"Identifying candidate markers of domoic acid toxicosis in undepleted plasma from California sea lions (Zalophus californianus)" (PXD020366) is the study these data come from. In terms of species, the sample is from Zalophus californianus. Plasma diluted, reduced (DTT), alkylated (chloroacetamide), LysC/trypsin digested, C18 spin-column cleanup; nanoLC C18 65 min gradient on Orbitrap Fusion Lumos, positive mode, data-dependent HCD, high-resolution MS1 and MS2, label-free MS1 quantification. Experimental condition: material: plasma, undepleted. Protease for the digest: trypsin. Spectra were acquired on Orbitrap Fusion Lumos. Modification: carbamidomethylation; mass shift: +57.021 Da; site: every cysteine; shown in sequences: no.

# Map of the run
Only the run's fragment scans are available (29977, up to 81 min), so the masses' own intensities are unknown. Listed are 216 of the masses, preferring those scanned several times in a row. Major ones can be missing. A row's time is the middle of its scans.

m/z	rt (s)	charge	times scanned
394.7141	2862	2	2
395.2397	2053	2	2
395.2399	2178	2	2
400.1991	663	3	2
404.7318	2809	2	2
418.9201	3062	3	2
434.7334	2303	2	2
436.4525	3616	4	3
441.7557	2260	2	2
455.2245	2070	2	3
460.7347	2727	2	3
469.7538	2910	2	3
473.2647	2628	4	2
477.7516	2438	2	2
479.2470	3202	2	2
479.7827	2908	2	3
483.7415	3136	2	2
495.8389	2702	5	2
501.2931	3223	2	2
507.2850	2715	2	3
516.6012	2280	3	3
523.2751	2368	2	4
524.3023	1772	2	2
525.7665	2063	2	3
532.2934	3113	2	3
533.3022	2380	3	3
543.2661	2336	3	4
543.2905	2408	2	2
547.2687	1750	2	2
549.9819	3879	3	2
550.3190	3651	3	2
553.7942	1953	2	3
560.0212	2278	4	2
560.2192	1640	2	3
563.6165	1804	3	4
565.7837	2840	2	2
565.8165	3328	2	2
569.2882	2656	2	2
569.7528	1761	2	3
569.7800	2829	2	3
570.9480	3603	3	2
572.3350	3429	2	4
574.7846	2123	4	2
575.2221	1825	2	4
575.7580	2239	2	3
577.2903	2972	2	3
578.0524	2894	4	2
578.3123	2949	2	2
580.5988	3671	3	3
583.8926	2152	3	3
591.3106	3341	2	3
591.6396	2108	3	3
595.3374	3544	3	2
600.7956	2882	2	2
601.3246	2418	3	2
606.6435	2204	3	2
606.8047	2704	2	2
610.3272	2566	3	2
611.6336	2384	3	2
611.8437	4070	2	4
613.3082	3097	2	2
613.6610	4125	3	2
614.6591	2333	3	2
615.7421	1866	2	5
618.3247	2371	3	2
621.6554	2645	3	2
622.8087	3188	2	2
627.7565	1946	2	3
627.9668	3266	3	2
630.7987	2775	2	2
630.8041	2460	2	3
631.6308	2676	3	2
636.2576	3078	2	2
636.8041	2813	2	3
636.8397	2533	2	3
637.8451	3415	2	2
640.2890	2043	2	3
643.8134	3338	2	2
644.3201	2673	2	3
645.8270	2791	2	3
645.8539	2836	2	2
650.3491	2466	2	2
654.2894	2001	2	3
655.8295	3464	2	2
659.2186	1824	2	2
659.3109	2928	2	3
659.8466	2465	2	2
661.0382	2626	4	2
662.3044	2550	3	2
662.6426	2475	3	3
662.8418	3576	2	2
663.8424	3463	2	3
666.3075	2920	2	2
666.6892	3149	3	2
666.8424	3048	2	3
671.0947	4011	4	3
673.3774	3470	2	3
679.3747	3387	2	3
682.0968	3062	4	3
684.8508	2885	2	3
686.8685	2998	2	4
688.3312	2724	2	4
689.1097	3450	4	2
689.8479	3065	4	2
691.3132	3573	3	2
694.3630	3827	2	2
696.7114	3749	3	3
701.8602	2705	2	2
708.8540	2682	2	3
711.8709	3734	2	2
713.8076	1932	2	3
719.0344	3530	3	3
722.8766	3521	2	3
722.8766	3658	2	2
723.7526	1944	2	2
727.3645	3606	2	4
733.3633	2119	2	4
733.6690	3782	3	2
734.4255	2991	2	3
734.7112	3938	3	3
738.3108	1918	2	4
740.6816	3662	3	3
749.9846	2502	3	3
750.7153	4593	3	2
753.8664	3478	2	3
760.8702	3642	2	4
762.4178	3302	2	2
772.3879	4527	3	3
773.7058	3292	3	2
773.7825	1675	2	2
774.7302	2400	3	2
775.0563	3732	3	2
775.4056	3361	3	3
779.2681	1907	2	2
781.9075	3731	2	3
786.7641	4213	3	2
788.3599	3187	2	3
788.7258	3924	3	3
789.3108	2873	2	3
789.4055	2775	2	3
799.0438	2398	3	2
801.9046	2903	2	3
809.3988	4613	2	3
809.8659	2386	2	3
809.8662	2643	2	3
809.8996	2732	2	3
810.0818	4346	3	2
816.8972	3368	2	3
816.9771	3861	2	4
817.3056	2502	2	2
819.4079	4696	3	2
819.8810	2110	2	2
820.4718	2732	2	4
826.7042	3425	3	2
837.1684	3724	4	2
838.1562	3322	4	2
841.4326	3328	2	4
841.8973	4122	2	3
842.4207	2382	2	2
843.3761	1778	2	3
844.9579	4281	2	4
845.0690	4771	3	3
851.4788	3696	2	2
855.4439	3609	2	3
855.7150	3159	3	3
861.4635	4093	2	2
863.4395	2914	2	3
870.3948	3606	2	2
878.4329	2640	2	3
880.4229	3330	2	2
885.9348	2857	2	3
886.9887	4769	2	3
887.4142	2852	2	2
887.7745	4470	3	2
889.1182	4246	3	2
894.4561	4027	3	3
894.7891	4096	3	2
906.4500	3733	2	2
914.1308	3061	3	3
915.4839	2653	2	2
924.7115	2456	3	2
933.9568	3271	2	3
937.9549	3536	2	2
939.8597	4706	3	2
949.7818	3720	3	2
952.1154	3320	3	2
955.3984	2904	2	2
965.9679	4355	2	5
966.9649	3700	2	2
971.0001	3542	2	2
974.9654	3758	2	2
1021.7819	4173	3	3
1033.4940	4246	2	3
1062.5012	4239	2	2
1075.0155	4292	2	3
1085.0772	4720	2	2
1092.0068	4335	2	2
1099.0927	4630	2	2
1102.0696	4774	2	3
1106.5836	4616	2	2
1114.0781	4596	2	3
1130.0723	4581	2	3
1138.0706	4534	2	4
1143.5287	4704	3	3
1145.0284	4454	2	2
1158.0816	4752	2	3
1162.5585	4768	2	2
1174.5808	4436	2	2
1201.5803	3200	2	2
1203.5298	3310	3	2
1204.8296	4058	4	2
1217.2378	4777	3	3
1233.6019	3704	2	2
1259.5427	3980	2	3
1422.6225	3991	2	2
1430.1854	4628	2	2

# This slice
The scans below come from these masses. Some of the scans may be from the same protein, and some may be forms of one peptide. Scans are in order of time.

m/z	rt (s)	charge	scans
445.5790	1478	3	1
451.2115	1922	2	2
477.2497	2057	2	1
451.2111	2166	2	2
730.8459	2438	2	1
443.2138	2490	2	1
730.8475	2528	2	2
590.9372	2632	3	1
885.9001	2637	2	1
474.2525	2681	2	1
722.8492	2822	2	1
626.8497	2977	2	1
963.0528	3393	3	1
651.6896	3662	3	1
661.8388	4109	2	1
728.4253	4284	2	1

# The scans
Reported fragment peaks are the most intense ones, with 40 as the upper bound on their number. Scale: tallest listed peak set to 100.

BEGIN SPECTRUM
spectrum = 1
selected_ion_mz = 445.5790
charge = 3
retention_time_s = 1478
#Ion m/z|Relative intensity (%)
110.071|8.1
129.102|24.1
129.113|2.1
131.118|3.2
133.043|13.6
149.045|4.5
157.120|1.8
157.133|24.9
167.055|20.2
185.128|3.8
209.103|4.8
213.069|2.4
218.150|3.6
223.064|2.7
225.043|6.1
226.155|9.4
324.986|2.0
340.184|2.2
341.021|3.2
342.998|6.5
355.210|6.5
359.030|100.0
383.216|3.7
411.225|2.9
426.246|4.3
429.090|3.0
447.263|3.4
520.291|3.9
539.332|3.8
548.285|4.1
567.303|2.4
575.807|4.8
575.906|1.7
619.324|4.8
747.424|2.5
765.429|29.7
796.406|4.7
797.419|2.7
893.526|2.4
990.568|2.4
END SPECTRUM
Suggested sequence: ALCPKPEIAHAK [confident]
From: C4b-binding protein alpha chain isoform X1 (C4BPA, A0A6J2ESF8)
Labelled peaks: 110.071 [imm H], 129.102 [y1-18], 133.043 [imm C(cam)], 157.133 [a2], 185.128 [b2], 218.150 [y2], 355.210 [y3], 383.216 [y7^2], 411.225 [internal-PEIA], 426.246 [y4], 447.263 [y8^2], 539.332 [y5], 548.285 [internal-PEIAH], 575.807 [y10^2], 619.324 [internal-PEIAHA], 747.424 [y7-18], 765.429 [y7], 796.406 [b7], 893.526 [y8], 990.568 [y9]

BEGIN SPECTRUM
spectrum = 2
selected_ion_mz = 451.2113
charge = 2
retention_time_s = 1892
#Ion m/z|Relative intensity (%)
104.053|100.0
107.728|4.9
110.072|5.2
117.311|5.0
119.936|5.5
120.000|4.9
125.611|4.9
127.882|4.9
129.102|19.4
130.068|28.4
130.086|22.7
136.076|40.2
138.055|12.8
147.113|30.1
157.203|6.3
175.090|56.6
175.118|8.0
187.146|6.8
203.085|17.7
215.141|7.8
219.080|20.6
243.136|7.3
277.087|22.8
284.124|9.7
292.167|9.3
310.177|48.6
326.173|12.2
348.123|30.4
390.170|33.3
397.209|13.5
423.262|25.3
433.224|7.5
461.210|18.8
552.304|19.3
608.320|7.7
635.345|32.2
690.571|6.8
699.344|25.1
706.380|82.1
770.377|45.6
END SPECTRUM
Suggested sequence: MAM[Oxidation]ELYK [confident]
From: C4b-binding protein alpha chain isoform X1 (C4BPA, A0A6J2ESF8)
Labelled peaks: 104.053 [imm M], 129.102 [y1-18], 130.086 [y1-17], 136.076 [imm Y], 147.113 [y1], 175.090 [a2], 203.085 [b2], 215.141 [internal-EL-28], 219.080 [internal-AM[Oxidation]], 243.136 [internal-EL], 277.087 [internal-M[Oxidation]E], 292.167 [y2-18], 310.177 [y2], 348.123 [internal-AM[Oxidation]E], 390.170 [internal-M[Oxidation]EL], 423.262 [y3], 461.210 [internal-AM[Oxidation]EL], 552.304 [y4], 635.345 [y5-64], 699.344 [y5], 706.380 [y6-64], 770.377 [y6]

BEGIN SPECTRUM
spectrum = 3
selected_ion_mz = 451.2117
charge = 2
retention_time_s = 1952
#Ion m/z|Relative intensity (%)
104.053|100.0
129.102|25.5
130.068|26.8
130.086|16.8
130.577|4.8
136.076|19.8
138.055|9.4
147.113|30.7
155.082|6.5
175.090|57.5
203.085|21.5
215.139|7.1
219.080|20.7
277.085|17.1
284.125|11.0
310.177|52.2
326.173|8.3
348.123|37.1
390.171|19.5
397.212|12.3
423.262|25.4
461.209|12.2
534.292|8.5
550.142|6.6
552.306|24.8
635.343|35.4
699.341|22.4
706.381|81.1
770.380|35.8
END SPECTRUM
The same precursor as scan 2. Shared peaks include that scan's b2, y1, y2, y3, y4, y5 and y6.
Suggested sequence: MAM[Oxidation]ELYK [confident]
From: C4b-binding protein alpha chain isoform X1 (C4BPA, A0A6J2ESF8)
Labelled peaks: 104.053 [imm M], 129.102 [y1-18], 130.086 [y1-17], 136.076 [imm Y], 147.113 [y1], 175.090 [a2], 203.085 [b2], 219.080 [internal-AM[Oxidation]], 277.085 [internal-M[Oxidation]E], 310.177 [y2], 348.123 [internal-AM[Oxidation]E], 390.171 [internal-M[Oxidation]EL], 423.262 [y3], 461.209 [internal-AM[Oxidation]EL], 534.292 [y4-18], 552.306 [y4], 635.343 [y5-64], 699.341 [y5], 706.381 [y6-64], 770.380 [y6]

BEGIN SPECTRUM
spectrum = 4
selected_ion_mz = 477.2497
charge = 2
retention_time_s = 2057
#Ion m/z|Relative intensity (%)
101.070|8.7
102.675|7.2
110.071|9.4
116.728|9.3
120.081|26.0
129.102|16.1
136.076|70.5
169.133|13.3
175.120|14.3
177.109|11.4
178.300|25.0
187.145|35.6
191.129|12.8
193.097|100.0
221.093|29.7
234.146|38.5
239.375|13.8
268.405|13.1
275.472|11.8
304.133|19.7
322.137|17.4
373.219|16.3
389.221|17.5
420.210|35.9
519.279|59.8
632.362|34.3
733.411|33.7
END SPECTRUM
Suggested sequence: GYTLVGESK [probable]
From: C4b-binding protein alpha chain isoform X1 (C4BPA, A0A6J2ESF8)
Labelled peaks: 129.102 [y1-18], 136.076 [imm Y], 193.097 [a2], 221.093 [b2], 234.146 [y2], 304.133 [b3-18], 322.137 [b3], 420.210 [y4], 519.279 [y5], 632.362 [y6], 733.411 [y7]

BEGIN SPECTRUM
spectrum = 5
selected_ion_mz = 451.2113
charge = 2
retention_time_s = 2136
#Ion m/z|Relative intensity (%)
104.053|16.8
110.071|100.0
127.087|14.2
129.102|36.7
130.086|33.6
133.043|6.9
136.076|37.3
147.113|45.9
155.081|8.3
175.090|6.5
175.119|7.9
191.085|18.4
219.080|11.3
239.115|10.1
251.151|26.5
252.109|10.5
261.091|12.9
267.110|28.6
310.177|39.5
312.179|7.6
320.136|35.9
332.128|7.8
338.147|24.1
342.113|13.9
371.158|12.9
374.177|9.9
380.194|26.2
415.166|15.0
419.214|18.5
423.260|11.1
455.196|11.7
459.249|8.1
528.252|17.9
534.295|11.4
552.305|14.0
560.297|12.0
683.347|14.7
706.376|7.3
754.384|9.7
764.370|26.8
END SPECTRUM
The same precursor as scan 2, but 4 min later. A modification may sit on another residue here, which would move the fragments between the two sites. Shared peaks include that scan's y1, y2, y3 and y4.
Suggested sequence: M[Oxidation]AMELYK [confident]
From: C4b-binding protein alpha chain isoform X1 (C4BPA, A0A6J2ESF8)
Labelled peaks: 104.053 [imm M], 129.102 [y1-18], 130.086 [y1-17], 136.076 [imm Y], 147.113 [y1], 155.081 [b2-64], 191.085 [a2], 219.080 [b2], 310.177 [y2], 332.128 [internal-AME], 374.177 [internal-MEL], 415.166 [b4-64], 419.214 [p-64^2], 423.260 [y3], 528.252 [b5-64], 534.295 [y4-18], 552.305 [y4], 683.347 [y5], 754.384 [y6]

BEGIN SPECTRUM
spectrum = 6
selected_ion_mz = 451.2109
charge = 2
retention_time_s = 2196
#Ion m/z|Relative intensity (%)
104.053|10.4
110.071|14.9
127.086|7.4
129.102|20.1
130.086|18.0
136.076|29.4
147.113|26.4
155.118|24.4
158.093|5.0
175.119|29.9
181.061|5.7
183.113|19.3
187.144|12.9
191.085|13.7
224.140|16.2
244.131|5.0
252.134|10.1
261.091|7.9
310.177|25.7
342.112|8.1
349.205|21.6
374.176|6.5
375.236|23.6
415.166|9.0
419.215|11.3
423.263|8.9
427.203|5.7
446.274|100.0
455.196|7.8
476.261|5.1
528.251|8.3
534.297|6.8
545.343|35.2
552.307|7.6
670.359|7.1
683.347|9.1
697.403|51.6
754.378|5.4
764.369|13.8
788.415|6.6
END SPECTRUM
The same precursor as scan 2, but 5 min later. A modification may sit on another residue here, which would move the fragments between the two sites. The peaks in common include scan 2's y1, y2, y3 and y4.
Suggested sequence: M[Oxidation]AMELYK [confident]
From: C4b-binding protein alpha chain isoform X1 (C4BPA, A0A6J2ESF8)
Labelled peaks: 104.053 [imm M], 129.102 [y1-18], 130.086 [y1-17], 136.076 [imm Y], 147.113 [y1], 191.085 [a2], 310.177 [y2], 374.176 [internal-MEL], 415.166 [b4-64], 419.215 [p-64^2], 423.263 [y3], 528.251 [b5-64], 534.297 [y4-18], 552.307 [y4], 683.347 [y5], 754.378 [y6]

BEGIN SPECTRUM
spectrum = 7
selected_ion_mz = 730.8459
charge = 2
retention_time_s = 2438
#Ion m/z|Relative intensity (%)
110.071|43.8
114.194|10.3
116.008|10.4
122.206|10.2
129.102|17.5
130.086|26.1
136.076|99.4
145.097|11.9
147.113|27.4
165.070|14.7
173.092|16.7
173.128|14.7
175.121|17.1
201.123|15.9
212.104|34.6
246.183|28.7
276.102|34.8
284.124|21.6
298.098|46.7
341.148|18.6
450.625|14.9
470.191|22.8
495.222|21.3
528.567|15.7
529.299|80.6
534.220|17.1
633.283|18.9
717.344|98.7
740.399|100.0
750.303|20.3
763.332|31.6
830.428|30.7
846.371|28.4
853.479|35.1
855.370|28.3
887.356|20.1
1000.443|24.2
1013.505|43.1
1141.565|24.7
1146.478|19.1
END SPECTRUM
Suggested sequence: TAM[Oxidation]QCLPNPADVK [confident]
From: C4b-binding protein alpha chain isoform X1 (C4BPA, A0A6J2ESF8)
Labelled peaks: 129.102 [y1-18], 130.086 [y1-17], 145.097 [a2], 147.113 [y1], 173.092 [b2], 246.183 [y2], 284.124 [internal-PAD], 495.222 [internal-PNPAD], 529.299 [y5], 740.399 [y7], 853.479 [y8], 1013.505 [y9], 1141.565 [y10]

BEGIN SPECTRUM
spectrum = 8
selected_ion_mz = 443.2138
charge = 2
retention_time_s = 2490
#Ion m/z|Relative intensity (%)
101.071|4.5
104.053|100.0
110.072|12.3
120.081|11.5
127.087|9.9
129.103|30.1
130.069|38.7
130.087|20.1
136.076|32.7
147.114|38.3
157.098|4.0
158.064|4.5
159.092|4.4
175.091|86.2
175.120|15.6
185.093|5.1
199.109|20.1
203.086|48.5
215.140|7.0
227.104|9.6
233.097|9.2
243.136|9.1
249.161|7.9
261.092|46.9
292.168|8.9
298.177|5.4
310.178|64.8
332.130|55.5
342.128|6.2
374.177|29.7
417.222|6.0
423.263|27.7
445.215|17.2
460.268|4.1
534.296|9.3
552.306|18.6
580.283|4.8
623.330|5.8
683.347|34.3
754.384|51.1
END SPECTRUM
Compared with scan 6, the neutral mass is about 15.99 Da lighter. Recurring here: that scan's y1, y2, y3, y4, y5 and y6.
Suggested sequence: MAMELYK [confident]
From: C4b-binding protein alpha chain isoform X1 (C4BPA, A0A6J2ESF8)
Labelled peaks: 104.053 [imm M], 129.103 [y1-18], 130.087 [y1-17], 136.076 [imm Y], 147.114 [y1], 175.091 [a2], 203.086 [b2], 215.140 [internal-EL-28], 233.097 [internal-ME-28], 243.136 [internal-EL], 261.092 [internal-ME], 292.168 [y2-18], 310.178 [y2], 332.130 [internal-AME], 374.177 [internal-MEL], 423.263 [y3], 445.215 [internal-AMEL], 534.296 [y4-18], 552.306 [y4], 683.347 [y5], 754.384 [y6]

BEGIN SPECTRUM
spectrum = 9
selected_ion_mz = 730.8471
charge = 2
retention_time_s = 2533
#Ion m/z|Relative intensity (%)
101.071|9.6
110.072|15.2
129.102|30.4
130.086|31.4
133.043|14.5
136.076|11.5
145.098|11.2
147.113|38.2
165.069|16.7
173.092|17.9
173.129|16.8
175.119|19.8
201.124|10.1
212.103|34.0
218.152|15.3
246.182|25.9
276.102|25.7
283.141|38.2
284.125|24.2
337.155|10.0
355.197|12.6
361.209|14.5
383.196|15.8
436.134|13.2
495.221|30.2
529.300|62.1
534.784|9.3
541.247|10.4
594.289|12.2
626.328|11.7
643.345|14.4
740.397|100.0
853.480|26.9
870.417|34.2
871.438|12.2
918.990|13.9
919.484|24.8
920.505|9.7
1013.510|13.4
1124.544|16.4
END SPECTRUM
Same precursor as scan 7, but 2 min later. The peaks in common include that scan's b2, y1, y2, y5, y7, y8 and y9.
Suggested sequence: TAM[Oxidation]QCLPNPADVK [confident]
From: C4b-binding protein alpha chain isoform X1 (C4BPA, A0A6J2ESF8)
Labelled peaks: 101.071 [imm Q], 129.102 [y1-18], 130.086 [y1-17], 133.043 [imm C(cam)], 145.098 [a2], 147.113 [y1], 173.092 [b2], 212.103 [internal-PN], 246.182 [y2], 276.102 [internal-M[Oxidation]Q], 283.141 [internal-NPA], 284.125 [internal-PAD], 361.209 [y3], 383.196 [internal-PADV], 436.134 [internal-M[Oxidation]QC], 495.221 [internal-PNPAD], 529.300 [y5], 594.289 [internal-PNPADV], 643.345 [y6], 740.397 [y7], 853.480 [y8], 1013.510 [y9], 1124.544 [y10-17]

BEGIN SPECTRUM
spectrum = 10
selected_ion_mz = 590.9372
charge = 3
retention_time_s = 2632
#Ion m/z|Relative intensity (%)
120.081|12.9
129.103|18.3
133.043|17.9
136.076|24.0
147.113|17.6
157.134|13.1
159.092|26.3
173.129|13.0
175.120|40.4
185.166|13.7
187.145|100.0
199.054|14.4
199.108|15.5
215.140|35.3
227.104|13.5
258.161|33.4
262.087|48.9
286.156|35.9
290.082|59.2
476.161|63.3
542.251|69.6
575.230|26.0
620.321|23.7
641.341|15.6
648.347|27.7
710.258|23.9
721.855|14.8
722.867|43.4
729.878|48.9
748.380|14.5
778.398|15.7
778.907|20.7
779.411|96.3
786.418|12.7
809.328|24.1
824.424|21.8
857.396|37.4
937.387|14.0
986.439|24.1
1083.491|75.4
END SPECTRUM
Suggested sequence: CEWVIPEGCEHVQK [confident]
From: C4b-binding protein alpha chain isoform X1 (C4BPA, A0A6J2ESF8)
Labelled peaks: 129.103 [y1-18], 133.043 [a1], 147.113 [y1], 159.092 [imm W], 262.087 [a2], 290.082 [b2], 476.161 [b3], 542.251 [y9^2], 575.230 [b4], 710.258 [internal-PEGCEH], 857.396 [y7], 986.439 [y8], 1083.491 [y9]

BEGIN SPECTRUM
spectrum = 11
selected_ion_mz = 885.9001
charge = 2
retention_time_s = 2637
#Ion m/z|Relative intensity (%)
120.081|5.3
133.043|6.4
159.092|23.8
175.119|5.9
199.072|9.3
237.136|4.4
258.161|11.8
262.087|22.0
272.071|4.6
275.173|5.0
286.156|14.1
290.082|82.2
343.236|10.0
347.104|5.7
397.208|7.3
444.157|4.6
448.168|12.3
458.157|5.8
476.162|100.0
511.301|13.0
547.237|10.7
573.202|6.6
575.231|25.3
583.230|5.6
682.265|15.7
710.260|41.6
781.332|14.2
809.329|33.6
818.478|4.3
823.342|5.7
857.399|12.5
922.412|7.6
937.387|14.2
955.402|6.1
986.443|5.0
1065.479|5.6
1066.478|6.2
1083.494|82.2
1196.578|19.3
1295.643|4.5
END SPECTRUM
The same neutral mass as scan 10, at another charge and at about the same time. Shared peaks include scan 10's b2, b3, b4, y7, y8 and y9.
Suggested sequence: CEWVIPEGCEHVQK [confident]
From: C4b-binding protein alpha chain isoform X1 (C4BPA, A0A6J2ESF8)
Labelled peaks: 133.043 [a1], 159.092 [imm W], 237.136 [internal-HV], 258.161 [internal-WV-28], 262.087 [a2], 272.071 [b2-18], 275.173 [y2], 286.156 [internal-WV], 290.082 [b2], 347.104 [internal-EGC], 397.208 [internal-IPEG], 444.157 [internal-PEGC], 448.168 [a3], 458.157 [b3-18], 476.162 [b3], 511.301 [y4], 547.237 [a4], 573.202 [internal-PEGCE], 575.231 [b4], 710.260 [internal-PEGCEH], 857.399 [y7], 986.443 [y8], 1065.479 [y9-18], 1066.478 [y9-18 13C], 1083.494 [y9], 1196.578 [y10], 1295.643 [y11]

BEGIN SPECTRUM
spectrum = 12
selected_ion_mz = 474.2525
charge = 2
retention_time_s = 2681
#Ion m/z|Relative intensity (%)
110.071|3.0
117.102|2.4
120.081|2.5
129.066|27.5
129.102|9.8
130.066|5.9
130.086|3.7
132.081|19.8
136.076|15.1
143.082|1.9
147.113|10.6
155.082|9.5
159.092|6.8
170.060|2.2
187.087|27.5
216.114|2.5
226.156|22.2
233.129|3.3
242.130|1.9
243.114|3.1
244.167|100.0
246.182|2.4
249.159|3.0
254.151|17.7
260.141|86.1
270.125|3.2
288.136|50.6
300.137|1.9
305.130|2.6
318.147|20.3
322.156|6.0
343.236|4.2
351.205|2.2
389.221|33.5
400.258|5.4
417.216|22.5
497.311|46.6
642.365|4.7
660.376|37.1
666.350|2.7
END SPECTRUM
Suggested sequence: TWYPGVPK [confident]
From: C4b-binding protein alpha chain isoform X1 (C4BPA, A0A6J2ESF8)
Labelled peaks: 129.102 [y1-18], 130.086 [y1-17], 136.076 [imm Y], 147.113 [y1], 155.082 [internal-PG], 159.092 [imm W], 226.156 [y2-18], 244.167 [y2], 249.159 [y5^2], 254.151 [internal-PGV], 260.141 [a2], 270.125 [b2-18], 288.136 [b2], 318.147 [internal-YPG], 343.236 [y3], 351.205 [internal-PGVP], 400.258 [y4], 417.216 [internal-YPGV], 497.311 [y5], 660.376 [y6]

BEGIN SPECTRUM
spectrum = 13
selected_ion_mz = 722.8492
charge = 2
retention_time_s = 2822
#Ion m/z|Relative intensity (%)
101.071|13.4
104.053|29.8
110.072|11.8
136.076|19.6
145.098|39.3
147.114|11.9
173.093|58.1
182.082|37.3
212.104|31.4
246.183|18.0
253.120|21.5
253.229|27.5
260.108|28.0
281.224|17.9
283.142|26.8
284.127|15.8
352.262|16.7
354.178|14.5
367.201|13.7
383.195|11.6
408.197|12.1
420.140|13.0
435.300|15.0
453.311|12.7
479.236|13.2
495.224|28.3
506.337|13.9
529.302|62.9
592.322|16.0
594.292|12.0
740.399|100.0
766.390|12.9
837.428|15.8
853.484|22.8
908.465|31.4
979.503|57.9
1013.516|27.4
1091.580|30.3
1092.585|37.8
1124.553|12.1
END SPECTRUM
Compared with scan 7, the neutral mass is about 15.99 Da lighter. The peaks in common include scan 7's b2, y1, y2, y5, y7, y8 and y9.
Suggested sequence: TAMQCLPNPADVK [confident]
From: C4b-binding protein alpha chain isoform X1 (C4BPA, A0A6J2ESF8)
Labelled peaks: 101.071 [imm Q], 104.053 [imm M], 145.098 [a2], 147.114 [y1], 173.093 [b2], 246.183 [y2], 283.142 [internal-NPA], 284.127 [internal-PAD], 383.195 [internal-PADV], 420.140 [internal-MQC], 495.224 [internal-PNPAD], 529.302 [y5], 594.292 [internal-PNPADV], 740.399 [y7], 853.484 [y8], 1013.516 [y9], 1124.553 [y10-17]

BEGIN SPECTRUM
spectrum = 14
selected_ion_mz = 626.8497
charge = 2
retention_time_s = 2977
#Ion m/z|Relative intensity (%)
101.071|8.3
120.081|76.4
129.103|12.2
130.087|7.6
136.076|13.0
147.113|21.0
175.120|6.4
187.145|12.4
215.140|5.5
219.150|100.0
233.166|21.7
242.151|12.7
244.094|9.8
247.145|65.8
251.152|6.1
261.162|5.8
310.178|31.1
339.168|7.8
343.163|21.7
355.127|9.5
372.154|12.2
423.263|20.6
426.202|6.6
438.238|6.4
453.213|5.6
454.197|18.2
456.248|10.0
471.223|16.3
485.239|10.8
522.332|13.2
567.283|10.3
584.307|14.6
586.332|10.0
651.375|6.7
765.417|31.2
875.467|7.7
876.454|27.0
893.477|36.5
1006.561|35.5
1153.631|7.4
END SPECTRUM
Suggested sequence: VFIQNEVIYK [confident]
From: C4b-binding protein alpha chain isoform X1 (C4BPA, A0A6J2ESF8)
Labelled peaks: 101.071 [imm Q], 120.081 [imm F], 129.103 [y1-18], 130.087 [y1-17], 136.076 [imm Y], 147.113 [y1], 219.150 [a2], 233.166 [internal-FI-28], 242.151 [internal-IQ], 244.094 [internal-NE], 247.145 [b2], 261.162 [internal-FI], 310.178 [y2], 343.163 [internal-NEV], 372.154 [internal-QNE], 423.263 [y3], 438.238 [y7-18^2], 456.248 [internal-NEVI], 471.223 [internal-QNEV], 485.239 [internal-IQNE], 522.332 [y4], 651.375 [y5], 765.417 [y6], 875.467 [y7-18], 876.454 [y7-17], 893.477 [y7], 1006.561 [y8], 1153.631 [y9]

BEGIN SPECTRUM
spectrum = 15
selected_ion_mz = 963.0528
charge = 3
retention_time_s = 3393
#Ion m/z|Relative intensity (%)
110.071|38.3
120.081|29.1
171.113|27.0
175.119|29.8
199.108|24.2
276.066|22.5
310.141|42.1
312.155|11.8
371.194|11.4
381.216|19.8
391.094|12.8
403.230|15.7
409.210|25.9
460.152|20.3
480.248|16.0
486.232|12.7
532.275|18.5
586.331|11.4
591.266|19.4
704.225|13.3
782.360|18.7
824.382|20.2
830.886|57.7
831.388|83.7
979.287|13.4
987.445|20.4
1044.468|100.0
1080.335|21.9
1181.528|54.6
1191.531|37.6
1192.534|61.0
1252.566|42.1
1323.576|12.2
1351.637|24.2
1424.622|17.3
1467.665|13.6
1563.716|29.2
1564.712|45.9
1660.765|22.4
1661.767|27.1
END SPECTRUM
Suggested sequence: TPSCDEDCDFPPDVAHGYYEEVER [confident]
From: C4b-binding protein alpha chain isoform X1 (C4BPA, A0A6J2ESF8)
Labelled peaks: 110.071 [imm H], 120.081 [imm F], 171.113 [a2], 175.119 [y1], 199.108 [b2], 276.066 [internal-CD], 310.141 [internal-PPD], 312.155 [internal-PDV], 391.094 [internal-DCD], 403.230 [y3], 409.210 [internal-PPDV], 460.152 [internal-PSCD], 480.248 [internal-PPDVA], 532.275 [y4], 591.266 [y9^2], 704.225 [internal-PSCDED], 782.360 [y13^2], 824.382 [y6], 830.886 [y14^2], 831.388 [y14^2 13C], 987.445 [y7], 1044.468 [y8], 1080.335 [b9], 1181.528 [y9], 1252.566 [y10], 1351.637 [y11], 1563.716 [y13], 1564.712 [y13 13C], 1660.765 [y14], 1661.767 [y14 13C]

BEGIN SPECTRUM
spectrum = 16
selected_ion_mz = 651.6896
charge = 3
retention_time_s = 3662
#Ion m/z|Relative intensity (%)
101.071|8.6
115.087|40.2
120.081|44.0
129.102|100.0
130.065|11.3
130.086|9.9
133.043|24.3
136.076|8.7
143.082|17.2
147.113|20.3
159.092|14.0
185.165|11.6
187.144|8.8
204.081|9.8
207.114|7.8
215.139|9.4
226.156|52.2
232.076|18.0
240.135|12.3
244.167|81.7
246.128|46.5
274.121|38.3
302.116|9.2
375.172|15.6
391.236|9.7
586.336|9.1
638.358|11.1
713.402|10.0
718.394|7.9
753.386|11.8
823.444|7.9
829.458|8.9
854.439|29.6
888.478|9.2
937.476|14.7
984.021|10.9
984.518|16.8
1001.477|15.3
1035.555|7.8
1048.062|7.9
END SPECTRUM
Suggested sequence: none found

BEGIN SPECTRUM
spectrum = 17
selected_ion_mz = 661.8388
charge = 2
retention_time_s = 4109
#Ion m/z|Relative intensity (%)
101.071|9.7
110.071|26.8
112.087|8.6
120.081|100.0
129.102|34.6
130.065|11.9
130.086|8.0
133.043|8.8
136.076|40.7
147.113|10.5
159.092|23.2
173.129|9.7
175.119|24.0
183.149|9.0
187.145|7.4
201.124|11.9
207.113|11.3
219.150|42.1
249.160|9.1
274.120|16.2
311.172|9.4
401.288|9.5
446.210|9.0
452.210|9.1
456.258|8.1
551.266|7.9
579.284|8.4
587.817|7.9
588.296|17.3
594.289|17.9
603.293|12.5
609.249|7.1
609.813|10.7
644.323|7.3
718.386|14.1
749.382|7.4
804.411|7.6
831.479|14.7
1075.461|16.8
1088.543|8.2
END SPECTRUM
Suggested sequence: unidentified

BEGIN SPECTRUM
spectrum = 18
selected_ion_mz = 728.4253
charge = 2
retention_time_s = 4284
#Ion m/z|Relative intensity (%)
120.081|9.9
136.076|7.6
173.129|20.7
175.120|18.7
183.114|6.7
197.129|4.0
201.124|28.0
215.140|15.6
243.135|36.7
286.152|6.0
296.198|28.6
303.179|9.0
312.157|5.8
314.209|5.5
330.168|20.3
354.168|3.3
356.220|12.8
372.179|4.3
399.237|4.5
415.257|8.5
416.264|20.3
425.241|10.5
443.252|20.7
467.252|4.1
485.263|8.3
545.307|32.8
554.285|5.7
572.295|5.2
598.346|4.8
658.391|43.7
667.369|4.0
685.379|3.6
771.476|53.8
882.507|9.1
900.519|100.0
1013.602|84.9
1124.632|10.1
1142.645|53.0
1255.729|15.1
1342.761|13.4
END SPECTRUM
Suggested sequence: LSLEIELLELQR [confident]
From: C4b-binding protein alpha chain isoform X1 (C4BPA, A0A6J2ESF8)
Labelled peaks: 173.129 [a2], 175.120 [y1], 183.114 [b2-18], 201.124 [b2], 215.140 [internal-LE-28], 243.135 [internal-LE], 286.152 [y2-17], 296.198 [b3-18], 303.179 [y2], 312.157 [internal-SLE-18], 314.209 [b3], 330.168 [internal-SLE], 354.168 [internal-EIE-18], 356.220 [internal-LEI], 372.179 [internal-EIE], 399.237 [y3-17], 415.257 [a4], 416.264 [y3], 425.241 [b4-18], 443.252 [b4], 485.263 [internal-LEIE], 545.307 [y4], 658.391 [y5], 667.369 [b6-18], 685.379 [b6], 771.476 [y6], 882.507 [y7-18], 900.519 [y7], 1013.602 [y8], 1124.632 [y9-18], 1142.645 [y9], 1255.729 [y10], 1342.761 [y11]

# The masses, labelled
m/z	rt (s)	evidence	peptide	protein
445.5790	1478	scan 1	ALCPKPEIAHAK	C4BPA
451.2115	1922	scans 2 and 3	MAM[Oxidation]ELYK	C4BPA
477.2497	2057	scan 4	GYTLVGESK	C4BPA
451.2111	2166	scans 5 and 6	M[Oxidation]AMELYK	C4BPA
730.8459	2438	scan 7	TAM[Oxidation]QCLPNPADVK	C4BPA
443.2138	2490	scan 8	MAMELYK	C4BPA
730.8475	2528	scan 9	TAM[Oxidation]QCLPNPADVK	C4BPA
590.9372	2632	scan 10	CEWVIPEGCEHVQK	C4BPA
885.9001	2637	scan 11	CEWVIPEGCEHVQK	C4BPA
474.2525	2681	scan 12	TWYPGVPK	C4BPA
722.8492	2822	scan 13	TAMQCLPNPADVK	C4BPA
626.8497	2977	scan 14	VFIQNEVIYK	C4BPA
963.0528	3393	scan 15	TPSCDEDCDFPPDVAHGYYEEVER	C4BPA
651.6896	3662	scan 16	unassigned	-
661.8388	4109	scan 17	unassigned	-
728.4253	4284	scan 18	LSLEIELLELQR	C4BPA

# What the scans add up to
- Scans 1, 2, 3, 4, 5, 6, 7, 8, 9, 10, 11, 12, 13, 14, 15 and 18: 9 peptides of C4b-binding protein alpha chain isoform X1 (C4BPA, A0A6J2ESF8). These scans cover residues 449-472, 475-484, 488-496, 513-524, 561-582 and 585-616 of its 625 residues.